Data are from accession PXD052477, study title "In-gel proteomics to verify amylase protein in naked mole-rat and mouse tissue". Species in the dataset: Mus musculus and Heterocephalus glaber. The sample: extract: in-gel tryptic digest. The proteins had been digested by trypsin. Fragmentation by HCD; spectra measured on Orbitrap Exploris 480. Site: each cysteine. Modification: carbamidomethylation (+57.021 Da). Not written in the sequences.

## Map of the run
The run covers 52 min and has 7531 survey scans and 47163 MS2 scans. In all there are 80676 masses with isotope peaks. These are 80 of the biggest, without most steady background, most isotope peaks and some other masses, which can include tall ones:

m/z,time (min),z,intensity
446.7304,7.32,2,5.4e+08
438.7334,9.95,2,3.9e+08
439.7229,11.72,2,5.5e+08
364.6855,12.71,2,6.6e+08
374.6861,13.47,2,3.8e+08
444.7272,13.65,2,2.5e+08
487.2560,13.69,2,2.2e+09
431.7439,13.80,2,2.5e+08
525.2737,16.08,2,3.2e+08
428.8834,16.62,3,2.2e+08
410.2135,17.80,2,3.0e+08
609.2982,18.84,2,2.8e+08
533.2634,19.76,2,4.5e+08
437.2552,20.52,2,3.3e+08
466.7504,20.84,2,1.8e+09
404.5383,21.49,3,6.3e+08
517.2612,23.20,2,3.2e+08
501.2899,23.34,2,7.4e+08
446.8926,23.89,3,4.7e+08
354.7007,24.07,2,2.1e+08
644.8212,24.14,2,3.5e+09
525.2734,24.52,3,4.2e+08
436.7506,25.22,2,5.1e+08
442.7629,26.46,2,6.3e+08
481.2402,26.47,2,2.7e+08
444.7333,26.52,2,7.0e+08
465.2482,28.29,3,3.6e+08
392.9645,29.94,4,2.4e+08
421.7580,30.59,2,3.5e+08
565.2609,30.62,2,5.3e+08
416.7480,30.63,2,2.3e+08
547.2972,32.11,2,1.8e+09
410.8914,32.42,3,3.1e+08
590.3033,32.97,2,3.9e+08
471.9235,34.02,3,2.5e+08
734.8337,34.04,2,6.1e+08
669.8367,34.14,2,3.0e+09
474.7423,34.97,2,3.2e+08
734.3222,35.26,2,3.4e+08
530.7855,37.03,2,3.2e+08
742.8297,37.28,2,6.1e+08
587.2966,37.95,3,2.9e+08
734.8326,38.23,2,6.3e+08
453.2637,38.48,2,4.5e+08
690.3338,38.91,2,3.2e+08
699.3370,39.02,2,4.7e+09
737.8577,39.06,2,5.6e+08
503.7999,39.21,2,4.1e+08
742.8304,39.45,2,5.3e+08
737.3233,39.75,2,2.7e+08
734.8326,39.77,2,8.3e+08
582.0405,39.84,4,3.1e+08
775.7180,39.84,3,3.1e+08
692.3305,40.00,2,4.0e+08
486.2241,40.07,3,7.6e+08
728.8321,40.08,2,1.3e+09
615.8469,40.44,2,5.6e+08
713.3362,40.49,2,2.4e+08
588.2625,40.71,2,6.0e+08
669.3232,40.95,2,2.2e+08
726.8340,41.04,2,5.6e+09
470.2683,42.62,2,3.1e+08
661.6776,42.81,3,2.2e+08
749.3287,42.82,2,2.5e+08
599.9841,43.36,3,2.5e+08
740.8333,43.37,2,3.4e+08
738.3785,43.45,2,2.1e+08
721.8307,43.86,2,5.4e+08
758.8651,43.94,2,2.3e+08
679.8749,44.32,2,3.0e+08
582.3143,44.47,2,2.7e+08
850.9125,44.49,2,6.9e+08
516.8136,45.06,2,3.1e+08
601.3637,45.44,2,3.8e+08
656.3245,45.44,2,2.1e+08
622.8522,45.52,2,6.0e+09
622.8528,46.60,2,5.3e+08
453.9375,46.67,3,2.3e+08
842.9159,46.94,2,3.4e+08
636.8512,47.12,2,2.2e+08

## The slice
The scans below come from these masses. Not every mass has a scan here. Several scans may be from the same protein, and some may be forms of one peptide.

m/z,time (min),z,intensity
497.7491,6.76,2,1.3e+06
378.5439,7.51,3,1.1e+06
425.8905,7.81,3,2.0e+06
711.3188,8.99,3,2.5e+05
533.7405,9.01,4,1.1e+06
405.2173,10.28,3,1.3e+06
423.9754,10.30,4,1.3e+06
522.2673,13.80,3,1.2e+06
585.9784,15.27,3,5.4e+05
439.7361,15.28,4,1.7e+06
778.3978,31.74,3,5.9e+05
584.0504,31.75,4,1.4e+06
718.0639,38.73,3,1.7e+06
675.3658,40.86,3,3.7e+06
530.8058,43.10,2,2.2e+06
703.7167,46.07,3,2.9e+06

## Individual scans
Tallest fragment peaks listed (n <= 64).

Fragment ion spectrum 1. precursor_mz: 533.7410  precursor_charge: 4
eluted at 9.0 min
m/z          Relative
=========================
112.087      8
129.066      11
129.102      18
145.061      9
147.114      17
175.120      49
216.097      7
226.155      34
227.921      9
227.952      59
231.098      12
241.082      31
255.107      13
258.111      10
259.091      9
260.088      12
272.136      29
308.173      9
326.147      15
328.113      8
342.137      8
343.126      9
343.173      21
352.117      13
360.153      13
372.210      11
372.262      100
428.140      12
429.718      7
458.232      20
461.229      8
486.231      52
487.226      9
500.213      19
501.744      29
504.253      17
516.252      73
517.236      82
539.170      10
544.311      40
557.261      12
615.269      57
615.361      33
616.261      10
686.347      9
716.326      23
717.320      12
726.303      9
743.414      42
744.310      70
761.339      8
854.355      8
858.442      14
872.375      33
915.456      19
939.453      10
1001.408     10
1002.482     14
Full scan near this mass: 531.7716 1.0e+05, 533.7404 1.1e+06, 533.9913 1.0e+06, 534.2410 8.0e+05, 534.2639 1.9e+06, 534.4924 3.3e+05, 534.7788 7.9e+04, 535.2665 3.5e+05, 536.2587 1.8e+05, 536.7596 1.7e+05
Fragment matches: 147.114 is y1 +K, 372.262 is y3 +PK, 544.311 is y5 +GD, 308.173 is y6^2 +A, 743.414 is y8 +GA, 372.210 is y8^2, 858.442 is y9 +D, 429.718 is y9^2, 915.456 is y10 +G, 458.232 is y10^2, 1002.482 is y11 +S, 501.744 is y11^2, 486.231 is b4, 615.269 is b5 +E, 744.310 is b6 +E, 872.375 is b7 +Q, 1001.408 is b8 +E, 129.102 is y1-H2O, 557.261 is y12-H2O^2, 726.303 is b6-H2O, 854.355 is b7-H2O, 716.326 is a6, 129.066 is GA internal, 145.061 is SG internal, 226.155 is PK internal, 231.098 is EE-CO internal, 241.082 is EE-H2O internal, 258.111 is EQ internal, 259.091 is EE internal, 260.088 is SGD internal, 112.087 is imm R-NH3
Best match: AREEEEQEESGDGAAGDPKK (prob. 99%)
Protein: 28 kDa heat- and acid-stable phosphoprotein (PDAP1, A0A0N8ET21, Heterocephalus glaber)

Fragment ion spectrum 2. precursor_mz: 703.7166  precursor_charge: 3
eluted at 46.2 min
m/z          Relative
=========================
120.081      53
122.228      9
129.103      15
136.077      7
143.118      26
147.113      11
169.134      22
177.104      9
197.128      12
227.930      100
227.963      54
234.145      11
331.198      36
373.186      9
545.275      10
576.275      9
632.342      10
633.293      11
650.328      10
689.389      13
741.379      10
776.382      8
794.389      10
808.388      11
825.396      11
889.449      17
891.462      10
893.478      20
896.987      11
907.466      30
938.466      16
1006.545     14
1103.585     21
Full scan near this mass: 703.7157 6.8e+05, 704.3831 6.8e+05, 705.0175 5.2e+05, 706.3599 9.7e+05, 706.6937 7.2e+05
Fragment matches: 147.113 is y1 +K, 234.145 is y2 +S, 331.198 is y3 +P, 689.389 is y7, 893.478 is y9 +GF, 794.389 is b8, 907.466 is b9 +I, 1103.585 is b11 +PV, 129.103 is y1-H2O, 889.449 is b9-H2O, 143.118 is a2, 169.134 is PV-CO internal, 197.128 is PV internal, 120.081 is imm F
Best match: VALNDGHSIPVLGFGTSIPSK (prob. 90%)
Protein: Aldo-keto reductase family 1 member C1 homolog isoform X1 (LOC101719086, A0AAX6PTS7, Heterocephalus glaber)

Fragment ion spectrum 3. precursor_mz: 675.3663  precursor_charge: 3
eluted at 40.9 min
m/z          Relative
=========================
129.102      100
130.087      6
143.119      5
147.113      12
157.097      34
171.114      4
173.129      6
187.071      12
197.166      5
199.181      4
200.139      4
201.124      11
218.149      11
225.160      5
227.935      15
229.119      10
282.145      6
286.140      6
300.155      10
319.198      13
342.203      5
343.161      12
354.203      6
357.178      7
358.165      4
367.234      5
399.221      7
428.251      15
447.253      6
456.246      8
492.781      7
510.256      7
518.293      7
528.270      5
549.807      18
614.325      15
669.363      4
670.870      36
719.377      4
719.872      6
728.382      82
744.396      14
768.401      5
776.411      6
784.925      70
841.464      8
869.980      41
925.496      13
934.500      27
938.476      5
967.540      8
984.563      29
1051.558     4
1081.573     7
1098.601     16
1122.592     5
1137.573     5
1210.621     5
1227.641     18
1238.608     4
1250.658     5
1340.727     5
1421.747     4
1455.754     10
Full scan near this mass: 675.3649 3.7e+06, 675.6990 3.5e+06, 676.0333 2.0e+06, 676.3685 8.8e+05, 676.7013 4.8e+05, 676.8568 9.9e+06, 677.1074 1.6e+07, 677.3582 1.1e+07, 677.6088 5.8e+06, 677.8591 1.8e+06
Fragment matches: 147.113 is y1 +K, 218.149 is y2 +A, 319.198 is y3 +T, 447.253 is y4 +Q, 518.293 is y5 +A, 984.563 is y9, 492.781 is y9^2, 1098.601 is y10 +N, 549.807 is y10^2, 1227.641 is y11 +E, 614.325 is y11^2, 1340.727 is y12 +I, 670.870 is y12^2, 1455.754 is y13 +D, 728.382 is y13^2, 784.925 is y14^2 +I, 841.464 is y15^2 +L, 869.980 is y16^2 +G, 934.500 is y17^2 +E, 157.097 is b2 +GV, 286.140 is b3 +E, 343.161 is b4 +G, 456.246 is b5 +L, 1137.573 is b11, 130.087 is y1-NH3, 200.139 is y2-H2O, 201.124 is y2-NH3, 967.540 is y9-NH3, 1081.573 is y10-NH3, 1210.621 is y11-NH3, 719.377 is y13-H2O^2, 719.872 is y13-NH3^2, 776.411 is y14-NH3^2, 925.496 is y17-H2O^2, 129.102 is a2, 428.251 is a5, 669.363 is prec-H2O^3, 143.119 is GL-CO internal, 171.114 is GL internal, 187.071 is EG internal, 229.119 is VE internal, 282.145 is EGL-H2O internal, 300.155 is EGL internal, 342.203 is LID internal, 357.178 is IEN internal, 399.221 is VEGL internal
Best match: GVEGLIDIENPNRVAQTAK (prob. 99%)
Protein: 28 kDa heat- and acid-stable phosphoprotein (PDAP1, A0A0N8ET21, Heterocephalus glaber)

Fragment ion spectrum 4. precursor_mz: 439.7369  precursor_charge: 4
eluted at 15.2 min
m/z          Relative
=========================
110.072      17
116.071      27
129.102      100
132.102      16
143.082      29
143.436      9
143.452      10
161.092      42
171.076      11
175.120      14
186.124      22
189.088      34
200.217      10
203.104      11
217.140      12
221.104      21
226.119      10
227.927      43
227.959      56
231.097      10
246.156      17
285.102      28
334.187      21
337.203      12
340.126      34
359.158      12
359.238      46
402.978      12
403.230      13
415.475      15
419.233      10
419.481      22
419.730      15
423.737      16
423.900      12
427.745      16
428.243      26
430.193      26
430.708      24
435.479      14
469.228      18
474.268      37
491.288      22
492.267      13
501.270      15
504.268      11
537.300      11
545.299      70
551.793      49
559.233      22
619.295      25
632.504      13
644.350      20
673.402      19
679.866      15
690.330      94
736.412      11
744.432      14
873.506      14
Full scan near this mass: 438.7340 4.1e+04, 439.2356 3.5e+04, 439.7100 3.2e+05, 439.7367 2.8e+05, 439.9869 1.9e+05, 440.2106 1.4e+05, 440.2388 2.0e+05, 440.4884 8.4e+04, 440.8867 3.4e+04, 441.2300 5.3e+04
Fragment matches: 175.120 is y1 +R, 246.156 is y2 +A, 359.238 is y3 +L, 474.268 is y4 +D, 545.299 is y5 +A, 673.402 is y6 +K, 337.203 is y6^2, 744.432 is y7 +A, 501.270 is y9^2 +EQ, 551.793 is y10^2 +T, 644.350 is y12^2 +GK, 679.866 is y13^2 +A, 736.412 is y14^2 +L, 491.288 is y14^3, 402.978 is y15^4 +H, 285.102 is b2 +M(ox)H, 469.228 is b4 +LA, 504.268 is b14^3, 427.745 is y8-H2O^2, 428.243 is y8-NH3^2, 492.267 is y9-H2O^2, 221.104 is b2-CH4SO, 334.187 is b3-CH4SO, 690.330 is b13-H2O^2, 423.737 is prec-CH4SO^4, 435.479 is prec-NH3^4, 186.124 is GK internal, 203.104 is TE-CO internal, 231.097 is TE internal, 359.158 is TEQ internal, 430.193 is TEQA internal, 110.072 is imm H, 403.230 is y15^4 13C
Best match: M(ox)HLAGKTEQAKADLAR (prob. 99%)
Protein: 28 kDa heat- and acid-stable phosphoprotein (PDAP1, A0A0N8ET21, Heterocephalus glaber)

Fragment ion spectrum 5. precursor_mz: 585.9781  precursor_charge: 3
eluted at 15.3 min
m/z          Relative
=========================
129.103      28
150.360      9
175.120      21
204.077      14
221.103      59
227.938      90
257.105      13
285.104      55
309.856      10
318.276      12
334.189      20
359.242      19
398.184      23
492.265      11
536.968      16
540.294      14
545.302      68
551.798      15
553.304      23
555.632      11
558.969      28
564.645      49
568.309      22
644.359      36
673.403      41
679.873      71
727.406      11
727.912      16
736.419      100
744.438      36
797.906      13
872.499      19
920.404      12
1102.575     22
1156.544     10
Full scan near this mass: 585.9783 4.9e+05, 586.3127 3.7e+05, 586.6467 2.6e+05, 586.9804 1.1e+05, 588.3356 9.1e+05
Same neutral mass as scan 4, at another charge and at about the same time. Recurring here: that scan's y3, y5, y6, y7, y10^2, y12^2, y13^2 and y14^2.
Fragment matches: 175.120 is y1 +R, 359.242 is y3 +LA, 545.302 is y5 +AD, 673.403 is y6 +K, 744.438 is y7 +A, 872.499 is y8 +Q, 551.798 is y10^2 +TE, 644.359 is y12^2 +GK, 679.873 is y13^2 +A, 736.419 is y14^2 +L, 536.968 is y15^3 +H, 285.104 is b2 +M(ox)H, 398.184 is b3 +L, 727.406 is y7-NH3, 492.265 is y9-H2O^2, 727.912 is y14-NH3^2, 221.103 is b2-CH4SO, 334.189 is b3-CH4SO, 257.105 is a2, 564.645 is prec-CH4SO^3
Best match: M(ox)HLAGKTEQAKADLAR (prob. 99%)
Protein: 28 kDa heat- and acid-stable phosphoprotein (PDAP1, A0A0N8ET21, Heterocephalus glaber)

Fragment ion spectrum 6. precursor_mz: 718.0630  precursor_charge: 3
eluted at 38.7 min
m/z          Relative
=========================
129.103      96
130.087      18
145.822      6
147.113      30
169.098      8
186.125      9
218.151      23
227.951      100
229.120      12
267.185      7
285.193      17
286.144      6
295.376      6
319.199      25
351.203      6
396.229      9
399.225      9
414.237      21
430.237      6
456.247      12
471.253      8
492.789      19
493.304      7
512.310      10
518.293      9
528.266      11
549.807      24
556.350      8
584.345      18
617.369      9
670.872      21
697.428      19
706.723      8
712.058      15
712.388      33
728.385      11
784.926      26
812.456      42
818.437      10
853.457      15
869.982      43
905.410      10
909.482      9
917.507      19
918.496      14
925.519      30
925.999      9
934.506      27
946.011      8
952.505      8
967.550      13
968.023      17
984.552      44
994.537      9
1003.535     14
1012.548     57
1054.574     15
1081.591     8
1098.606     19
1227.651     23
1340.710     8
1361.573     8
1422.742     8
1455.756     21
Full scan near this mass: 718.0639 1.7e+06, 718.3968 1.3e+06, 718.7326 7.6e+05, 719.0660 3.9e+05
Compared with scan 3, the neutral mass is about 128.09 Da heavier. The peaks in common include that scan's y10^2, y11, y12^2, y13, y13^2, y14^2, y16^2 and y17^2. Moved by the same mass: that scan's b2 to 285.193 (b3 here), b3 to 414.237 (b4 here), b4 to 471.253 (b5 here), b5 to 584.345 (b6 here).
Fragment matches: 147.113 is y1 +K, 218.151 is y2 +A, 319.199 is y3 +T, 518.293 is y5 +AQ, 617.369 is y6 +V, 984.552 is y9 +PNR, 492.789 is y9^2, 1098.606 is y10 +N, 549.807 is y10^2, 1227.651 is y11 +E, 670.872 is y12^2 +I, 1455.756 is y13 +D, 728.385 is y13^2, 784.926 is y14^2 +I, 869.982 is y16^2 +GL, 934.506 is y17^2 +E, 1012.548 is y19^2 +GV, 186.125 is b2 +KG, 285.193 is b3 +V, 414.237 is b4 +E, 471.253 is b5 +G, 584.345 is b6 +L, 697.428 is b7 +I, 812.456 is b8 +D, 1054.574 is b10 +IE, 917.507 is b17^2, 968.023 is b18^2 +T, 1003.535 is b19^2 +A, 129.103 is y1-H2O, 130.087 is y1-NH3, 430.237 is y4-NH3, 1081.591 is y10-NH3, 925.999 is y17-NH3^2, 169.098 is b2-NH3, 267.185 is b3-H2O, 396.229 is b4-H2O, 994.537 is b19-H2O^2, 556.350 is a6, 712.058 is prec-H2O^3, 712.388 is prec-NH3^3, 229.120 is VE internal, 399.225 is VEGL internal
Best match: KGVEGLIDIENPNRVAQTAK (prob. 99%)
Protein: 28 kDa heat- and acid-stable phosphoprotein (PDAP1, A0A0N8ET21, Heterocephalus glaber)

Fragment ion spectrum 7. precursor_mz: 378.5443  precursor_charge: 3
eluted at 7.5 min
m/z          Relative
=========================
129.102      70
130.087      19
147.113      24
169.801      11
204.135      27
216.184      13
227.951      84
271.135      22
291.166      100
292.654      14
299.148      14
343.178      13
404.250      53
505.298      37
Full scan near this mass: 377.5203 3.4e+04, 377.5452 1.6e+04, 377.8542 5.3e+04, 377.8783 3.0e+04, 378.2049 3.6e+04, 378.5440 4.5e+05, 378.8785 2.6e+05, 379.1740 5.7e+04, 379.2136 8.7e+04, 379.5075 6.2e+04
Fragment matches: 147.113 is y1 +K, 204.135 is y2 +G, 291.166 is y3 +S, 404.250 is y4 +L, 505.298 is y5 +T, 129.102 is y1-H2O, 130.087 is y1-NH3, 271.135 is b5-NH3^2
Best match: KAKDDATLSGK (prob. 99%)
Protein: 28 kDa heat- and acid-stable phosphoprotein (PDAP1, A0A0N8ET21, Heterocephalus glaber)

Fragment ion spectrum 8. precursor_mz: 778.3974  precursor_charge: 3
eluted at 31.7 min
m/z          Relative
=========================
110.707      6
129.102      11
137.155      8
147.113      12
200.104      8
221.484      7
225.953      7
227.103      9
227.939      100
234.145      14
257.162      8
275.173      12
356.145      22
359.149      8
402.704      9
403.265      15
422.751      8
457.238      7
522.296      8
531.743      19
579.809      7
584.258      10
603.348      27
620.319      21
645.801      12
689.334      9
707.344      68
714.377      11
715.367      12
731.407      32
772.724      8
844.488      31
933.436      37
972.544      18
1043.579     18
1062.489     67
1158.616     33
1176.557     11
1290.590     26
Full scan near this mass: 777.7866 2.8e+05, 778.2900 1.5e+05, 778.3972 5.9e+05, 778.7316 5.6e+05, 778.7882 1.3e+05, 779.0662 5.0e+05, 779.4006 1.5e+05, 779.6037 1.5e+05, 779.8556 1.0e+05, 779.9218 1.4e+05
Fragment matches: 147.113 is y1 +K, 275.173 is y2 +Q, 403.265 is y3 +K, 603.348 is y5 +AE, 731.407 is y6 +Q, 844.488 is y7 +L, 422.751 is y7^2, 972.544 is y8 +Q, 1043.579 is y9 +A, 522.296 is y9^2, 1158.616 is y10 +D, 579.809 is y10^2, 620.319 is b5, 707.344 is b6 +S, 402.704 is b7^2 +P, 933.436 is b8 +E, 1062.489 is b9 +E, 531.743 is b9^2, 1290.590 is b11 +ID, 645.801 is b11^2, 129.102 is y1-H2O, 257.162 is y2-H2O, 714.377 is y6-NH3, 689.334 is b6-H2O, 772.724 is prec-NH3^3, 200.104 is AQ internal, 227.103 is PE internal, 356.145 is PEE internal, 457.238 is QAEK internal, 584.258 is PEEID internal
Best match: ARQYTSPEEIDAQLQAEKQK (prob. 99%)
Protein: 28 kDa heat- and acid-stable phosphoprotein (PDAP1, A0A0N8ET21, Heterocephalus glaber)

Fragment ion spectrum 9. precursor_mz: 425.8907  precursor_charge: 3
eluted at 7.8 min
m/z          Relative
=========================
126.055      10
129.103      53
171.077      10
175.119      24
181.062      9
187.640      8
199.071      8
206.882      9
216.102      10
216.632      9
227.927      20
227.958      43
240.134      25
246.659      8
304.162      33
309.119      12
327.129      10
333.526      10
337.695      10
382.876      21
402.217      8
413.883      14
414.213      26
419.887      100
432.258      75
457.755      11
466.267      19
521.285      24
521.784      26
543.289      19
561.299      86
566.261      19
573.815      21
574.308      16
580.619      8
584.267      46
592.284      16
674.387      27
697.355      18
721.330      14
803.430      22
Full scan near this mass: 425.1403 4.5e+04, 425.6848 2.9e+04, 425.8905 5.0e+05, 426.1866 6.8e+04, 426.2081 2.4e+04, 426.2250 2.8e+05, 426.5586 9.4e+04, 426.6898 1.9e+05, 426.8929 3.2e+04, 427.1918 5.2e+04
Fragment matches: 175.119 is y1 +R, 304.162 is y2 +E, 432.258 is y3 +K, 216.632 is y3^2, 561.299 is y4 +E, 674.387 is y5 +I, 337.695 is y5^2, 803.430 is y6 +E, 402.217 is y6^2, 466.267 is y7^2 +K, 573.815 is y9^2 +SQ, 382.876 is y9^3, 543.289 is y4-H2O, 457.755 is y7-NH3^2, 521.285 is y8-H2O^2, 521.784 is y8-NH3^2, 199.071 is b2-H2O, 327.129 is b3-H2O, 584.267 is b5-H2O, 697.355 is b6-H2O, 419.887 is prec-H2O^3
Best match: ESQKEIEKER (prob. 99%)
Protein: Coiled-coil domain-containing protein 127 (Ccdc127, G5BPG7, Heterocephalus glaber)

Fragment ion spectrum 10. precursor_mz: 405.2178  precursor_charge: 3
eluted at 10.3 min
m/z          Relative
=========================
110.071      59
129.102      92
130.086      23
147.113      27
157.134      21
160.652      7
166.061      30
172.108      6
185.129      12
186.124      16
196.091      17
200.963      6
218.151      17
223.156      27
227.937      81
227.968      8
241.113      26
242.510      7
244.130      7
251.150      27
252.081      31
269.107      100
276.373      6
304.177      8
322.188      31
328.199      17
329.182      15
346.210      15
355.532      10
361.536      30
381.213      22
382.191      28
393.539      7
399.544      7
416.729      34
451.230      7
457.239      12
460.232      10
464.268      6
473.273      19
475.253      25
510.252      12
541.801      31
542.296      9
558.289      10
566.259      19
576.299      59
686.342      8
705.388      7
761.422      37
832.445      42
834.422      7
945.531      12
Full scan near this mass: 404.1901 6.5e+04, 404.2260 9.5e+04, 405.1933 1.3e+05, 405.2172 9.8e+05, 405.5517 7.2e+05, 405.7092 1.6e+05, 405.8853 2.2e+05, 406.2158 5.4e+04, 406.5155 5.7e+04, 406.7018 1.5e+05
Fragment matches: 147.113 is y1 +K, 218.151 is y2 +A, 346.210 is y3 +Q, 475.253 is y4 +E, 576.299 is y5 +T, 761.422 is y7 +GK, 381.213 is y7^2, 832.445 is y8 +A, 416.729 is y8^2, 945.531 is y9 +L, 473.273 is y9^2, 541.801 is y10^2 +H, 361.536 is y10^3, 269.107 is b2 +MH, 382.191 is b3 +L, 510.252 is b5 +AG, 129.102 is y1-H2O, 130.086 is y1-NH3, 328.199 is y3-H2O, 329.182 is y3-NH3, 457.239 is y4-H2O, 558.289 is y5-H2O, 464.268 is y9-H2O^2, 241.113 is a2, 399.544 is prec-NH3^3, 157.134 is LA-CO internal, 185.129 is LA internal, 186.124 is GK internal, 223.156 is HL-CO internal, 251.150 is HL internal, 322.188 is HLA internal, 110.071 is imm H
Best match: MHLAGKTEQAK (prob. 99%)
Protein: 28 kDa heat- and acid-stable phosphoprotein (PDAP1, A0A0N8ET21, Heterocephalus glaber)

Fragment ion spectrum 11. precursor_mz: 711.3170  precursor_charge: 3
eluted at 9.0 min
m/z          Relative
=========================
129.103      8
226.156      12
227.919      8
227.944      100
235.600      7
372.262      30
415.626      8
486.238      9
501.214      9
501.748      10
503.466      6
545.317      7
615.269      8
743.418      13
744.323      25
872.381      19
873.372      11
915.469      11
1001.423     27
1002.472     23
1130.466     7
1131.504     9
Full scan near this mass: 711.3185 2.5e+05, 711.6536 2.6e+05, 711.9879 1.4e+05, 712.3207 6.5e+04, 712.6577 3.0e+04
Same neutral mass as scan 1, at another charge and at about the same time. Shared peaks include scan 1's b6, b7, b8, y3, y8, y10, y11 and y11^2.
Fragment matches: 372.262 is y3 +PKK, 743.418 is y8, 915.469 is y10 +GD, 1002.472 is y11 +S, 501.748 is y11^2, 486.238 is b4, 615.269 is b5 +E, 744.323 is b6 +E, 872.381 is b7 +Q, 1001.423 is b8 +E, 501.214 is b8^2, 1130.466 is b9 +E, 129.103 is y1-H2O, 226.156 is PK internal
Best match: AREEEEQEESGDGAAGDPKK (prob. 90%)
Protein: 28 kDa heat- and acid-stable phosphoprotein (PDAP1, A0A0N8ET21, Heterocephalus glaber)

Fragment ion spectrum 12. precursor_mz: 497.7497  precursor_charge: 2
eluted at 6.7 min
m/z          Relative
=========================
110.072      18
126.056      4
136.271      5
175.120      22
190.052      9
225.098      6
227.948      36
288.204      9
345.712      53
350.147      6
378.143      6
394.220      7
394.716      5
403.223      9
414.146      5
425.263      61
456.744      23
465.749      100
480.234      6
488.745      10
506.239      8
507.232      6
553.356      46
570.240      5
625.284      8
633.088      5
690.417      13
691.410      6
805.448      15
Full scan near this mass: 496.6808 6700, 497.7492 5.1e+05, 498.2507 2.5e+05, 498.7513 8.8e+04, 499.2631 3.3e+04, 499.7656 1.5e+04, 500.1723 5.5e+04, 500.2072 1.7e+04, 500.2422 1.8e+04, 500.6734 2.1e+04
Fragment matches: 175.120 is y1 +R, 288.204 is y2 +L, 425.263 is y3 +H, 553.356 is y4 +K, 690.417 is y5 +H, 345.712 is y5^2, 805.448 is y6 +D, 403.223 is y6^2, 190.052 is b1 +(ac)-M(ox), 570.240 is b4 +DHK, 394.220 is y6-H2O^2, 394.716 is y6-NH3^2, 378.143 is b3-CH4SO, 506.239 is b4-CH4SO, 414.146 is a3, 465.749 is prec-CH4SO^2, 488.745 is prec-H2O^2, 110.072 is imm H
Best match: (ac)-M(ox)DHKHLR (prob. 99%)
Protein: Aldo-keto reductase family 1 member C1 homolog isoform X1 (LOC101719086, A0AAX6PTS7, Heterocephalus glaber)

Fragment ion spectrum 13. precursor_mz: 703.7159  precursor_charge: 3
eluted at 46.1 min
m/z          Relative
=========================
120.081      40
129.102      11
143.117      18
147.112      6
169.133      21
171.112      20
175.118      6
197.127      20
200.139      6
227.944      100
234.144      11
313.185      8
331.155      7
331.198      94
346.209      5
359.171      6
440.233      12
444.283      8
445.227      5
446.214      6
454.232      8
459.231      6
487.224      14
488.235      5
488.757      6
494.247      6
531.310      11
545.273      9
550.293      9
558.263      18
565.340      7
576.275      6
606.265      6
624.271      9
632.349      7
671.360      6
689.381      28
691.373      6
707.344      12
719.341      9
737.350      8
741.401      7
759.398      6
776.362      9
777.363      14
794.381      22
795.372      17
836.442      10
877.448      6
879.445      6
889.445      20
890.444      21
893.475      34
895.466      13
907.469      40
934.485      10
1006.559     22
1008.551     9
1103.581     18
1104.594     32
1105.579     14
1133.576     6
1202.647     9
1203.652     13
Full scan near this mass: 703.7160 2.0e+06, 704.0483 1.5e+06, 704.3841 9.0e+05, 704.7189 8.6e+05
Same precursor as scan 2 and at about the same time. Recurring here: that scan's b8, b9, b11, y1, y2, y3, y7 and y9.
Fragment matches: 147.112 is y1 +K, 234.144 is y2 +S, 331.198 is y3 +P, 444.283 is y4 +I, 531.310 is y5 +S, 632.349 is y6 +T, 689.381 is y7 +G, 836.442 is y8 +F, 893.475 is y9 +G, 1006.559 is y10 +L, 171.112 is b2 +VA, 707.344 is b7, 794.381 is b8 +S, 907.469 is b9 +I, 454.232 is b9^2, 1103.581 is b11 +PV, 129.102 is y1-H2O, 313.185 is y3-H2O, 671.360 is y7-H2O, 776.362 is b8-H2O, 777.363 is b8-NH3, 889.445 is b9-H2O, 890.444 is b9-NH3, 445.227 is b9-H2O^2, 494.247 is b10-NH3^2, 143.117 is a2, 169.133 is PV-CO internal, 197.127 is PV internal, 120.081 is imm F
Best match: VALNDGHSIPVLGFGTSIPSK (prob. 99%)
Protein: Aldo-keto reductase family 1 member C1 homolog isoform X1 (LOC101719086, A0AAX6PTS7, Heterocephalus glaber)

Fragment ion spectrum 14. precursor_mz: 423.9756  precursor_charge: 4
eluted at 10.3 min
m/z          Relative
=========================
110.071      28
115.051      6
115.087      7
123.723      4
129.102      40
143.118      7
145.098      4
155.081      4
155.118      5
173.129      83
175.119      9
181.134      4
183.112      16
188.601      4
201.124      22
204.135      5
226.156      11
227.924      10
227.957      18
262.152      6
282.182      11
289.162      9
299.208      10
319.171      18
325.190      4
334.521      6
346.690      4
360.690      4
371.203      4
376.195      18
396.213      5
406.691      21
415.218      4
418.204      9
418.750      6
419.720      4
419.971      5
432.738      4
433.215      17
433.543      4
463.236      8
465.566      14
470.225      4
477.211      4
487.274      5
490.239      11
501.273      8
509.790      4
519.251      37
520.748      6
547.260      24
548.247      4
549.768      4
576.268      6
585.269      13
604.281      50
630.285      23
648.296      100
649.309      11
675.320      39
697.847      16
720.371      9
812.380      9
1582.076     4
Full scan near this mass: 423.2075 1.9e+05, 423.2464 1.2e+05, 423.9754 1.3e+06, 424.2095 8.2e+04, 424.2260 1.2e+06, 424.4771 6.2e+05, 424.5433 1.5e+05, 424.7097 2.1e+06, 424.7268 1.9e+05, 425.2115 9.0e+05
Fragment matches: 175.119 is y1 +R, 262.152 is y2 +S, 319.171 is y3 +G, 376.195 is y4 +G, 188.601 is y4^2, 433.215 is y5 +G, 490.239 is y6 +G, 547.260 is y7 +G, 604.281 is y8 +G, 675.320 is y9 +A, 812.380 is y10 +H, 406.691 is y10^2, 463.236 is y11^2 +I, 520.748 is y12^2 +D, 585.269 is y13^2 +E, 649.309 is y14^2 +K, 697.847 is y15^2 +P, 465.566 is y15^3, 299.208 is b3 +KAV, 509.790 is b9^2, 576.268 is y13-H2O^2, 183.112 is b2-NH3, 282.182 is b3-NH3, 432.738 is b8-NH3^2, 501.273 is b9-NH3^2, 419.720 is prec-NH3^4, 115.051 is GG internal, 226.156 is PK internal, 470.225 is PKED internal, 720.371 is PKEDIH internal, 110.071 is imm H, 419.971 is prec-NH3^4 13C
Best match: KAVPKEDIHAGGGGGGSR (prob. 99%)
Protein: Heterogeneous nuclear ribonucleoprotein A0 (Hnrnpa0, A0AAX6NSZ0, Heterocephalus glaber)

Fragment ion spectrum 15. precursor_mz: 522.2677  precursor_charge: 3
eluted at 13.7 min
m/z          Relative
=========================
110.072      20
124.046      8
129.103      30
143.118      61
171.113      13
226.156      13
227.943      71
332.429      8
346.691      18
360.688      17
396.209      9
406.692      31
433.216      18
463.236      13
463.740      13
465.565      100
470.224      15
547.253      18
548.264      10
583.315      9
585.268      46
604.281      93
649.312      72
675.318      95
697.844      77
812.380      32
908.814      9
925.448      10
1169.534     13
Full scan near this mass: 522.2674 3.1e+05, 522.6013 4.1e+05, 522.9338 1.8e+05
Relative to scan 14, this peptide measures about 128.09 Da lighter. Recurring here: scan 14's y9, y10, y10^2, y11^2, y13^2, y14^2, y15^2 and y15^3. Moved by the same mass: scan 14's b3 to 171.113 (b2 here).
Fragment matches: 433.216 is y5, 547.253 is y7 +GG, 604.281 is y8 +G, 675.318 is y9 +A, 812.380 is y10 +H, 406.692 is y10^2, 463.236 is y11^2 +I, 1169.534 is y13 +ED, 585.268 is y13^2, 649.312 is y14^2 +K, 697.844 is y15^2 +P, 465.565 is y15^3, 171.113 is b2 +AV, 143.118 is a2, 226.156 is PK internal, 470.224 is PKED internal, 110.072 is imm H, 463.740 is y11^2 13C
Best match: AVPKEDIHAGGGGGGSR (prob. 99%)
Protein: Heterogeneous nuclear ribonucleoprotein A0 (Hnrnpa0, A0AAX6NSZ0, Heterocephalus glaber)

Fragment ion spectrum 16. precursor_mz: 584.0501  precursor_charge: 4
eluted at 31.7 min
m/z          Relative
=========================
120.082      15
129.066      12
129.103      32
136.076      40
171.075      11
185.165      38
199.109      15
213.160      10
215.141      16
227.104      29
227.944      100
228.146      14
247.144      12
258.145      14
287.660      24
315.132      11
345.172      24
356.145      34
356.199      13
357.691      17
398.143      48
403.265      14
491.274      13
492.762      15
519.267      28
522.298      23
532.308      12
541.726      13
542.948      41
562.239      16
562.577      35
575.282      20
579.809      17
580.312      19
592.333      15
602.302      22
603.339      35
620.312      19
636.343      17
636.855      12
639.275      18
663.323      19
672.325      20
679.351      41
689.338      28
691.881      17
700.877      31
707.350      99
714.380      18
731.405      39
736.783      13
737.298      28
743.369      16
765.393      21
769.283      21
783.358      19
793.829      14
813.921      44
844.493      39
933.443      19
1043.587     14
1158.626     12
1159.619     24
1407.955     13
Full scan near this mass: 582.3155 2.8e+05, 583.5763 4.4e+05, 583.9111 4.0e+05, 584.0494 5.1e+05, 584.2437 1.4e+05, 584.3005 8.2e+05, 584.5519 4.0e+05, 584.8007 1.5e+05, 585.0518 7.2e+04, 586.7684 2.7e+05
The same neutral mass as scan 8, at another charge and at about the same time. Recurring here: scan 8's y3, y5, y6, y7, y9, y9^2, y10 and y10^2.
Fragment matches: 403.265 is y3 +KQK, 532.308 is y4 +E, 603.339 is y5 +A, 731.405 is y6 +Q, 844.493 is y7 +L, 1043.587 is y9 +AQ, 522.298 is y9^2, 1158.626 is y10 +D, 579.809 is y10^2, 636.343 is y11^2 +I, 700.877 is y12^2 +E, 765.393 is y13^2 +E, 813.921 is y14^2 +P, 542.948 is y14^3, 228.146 is b2 +AR, 356.199 is b3 +Q, 519.267 is b4 +Y, 620.312 is b5 +T, 707.350 is b6 +S, 933.443 is b8 +PE, 129.103 is y1-H2O, 258.145 is y2-NH3, 714.380 is y6-NH3, 357.691 is y6-NH3^2, 691.881 is y12-H2O^2, 602.302 is b5-H2O, 689.338 is b6-H2O, 345.172 is b6-H2O^2, 672.325 is b12-H2O^2, 491.274 is a4, 679.351 is a6, 199.109 is PE-CO internal, 227.104 is PE internal, 315.132 is DAQ internal, 356.145 is PEE internal, 136.076 is imm Y, 580.312 is y10^2 13C
Best match: ARQYTSPEEIDAQLQAEKQK (prob. 99%)
Protein: 28 kDa heat- and acid-stable phosphoprotein (PDAP1, A0A0N8ET21, Heterocephalus glaber)

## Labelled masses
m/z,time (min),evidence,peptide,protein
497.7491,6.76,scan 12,(ac)-M(ox)DHKHLR,Aldo-keto reductase family 1 member C1 homolog isoform X1 (A0AAX6PTS7)
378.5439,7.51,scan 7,KAKDDATLSGK,PDAP1
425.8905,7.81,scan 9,ESQKEIEKER,Ccdc127
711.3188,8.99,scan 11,AREEEEQEESGDGAAGDPKK,PDAP1
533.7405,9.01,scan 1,AREEEEQEESGDGAAGDPKK,PDAP1
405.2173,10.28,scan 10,MHLAGKTEQAK,PDAP1
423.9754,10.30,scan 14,KAVPKEDIHAGGGGGGSR,Hnrnpa0
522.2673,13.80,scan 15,AVPKEDIHAGGGGGGSR,Hnrnpa0
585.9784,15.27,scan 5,M(ox)HLAGKTEQAKADLAR,PDAP1
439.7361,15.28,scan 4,M(ox)HLAGKTEQAKADLAR,PDAP1
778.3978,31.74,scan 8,ARQYTSPEEIDAQLQAEKQK,PDAP1
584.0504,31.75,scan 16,ARQYTSPEEIDAQLQAEKQK,PDAP1
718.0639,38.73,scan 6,KGVEGLIDIENPNRVAQTAK,PDAP1
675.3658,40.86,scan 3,GVEGLIDIENPNRVAQTAK,PDAP1
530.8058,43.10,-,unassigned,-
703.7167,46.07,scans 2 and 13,VALNDGHSIPVLGFGTSIPSK,Aldo-keto reductase family 1 member C1 homolog isoform X1 (A0AAX6PTS7)

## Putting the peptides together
- Scans 1, 3, 4, 5, 6, 7, 8, 10, 11 and 16: 7 peptides of 28 kDa heat- and acid-stable phosphoprotein (PDAP1, A0A0N8ET21, Heterocephalus glaber). These scans cover residues 14-53, 75-94, 127-142 and 162-172 of its 181 residues.
- Scans 2, 12 and 13: 2 peptides of Aldo-keto reductase family 1 member C1 homolog isoform X1 (LOC101719086, A0AAX6PTS7, Heterocephalus glaber). These scans cover residues 1-28 of its 330 residues.
- Scans 14 and 15: 2 peptides of Heterogeneous nuclear ribonucleoprotein A0 (Hnrnpa0, A0AAX6NSZ0, Heterocephalus glaber). These scans cover residues 172-189 of its 306 residues.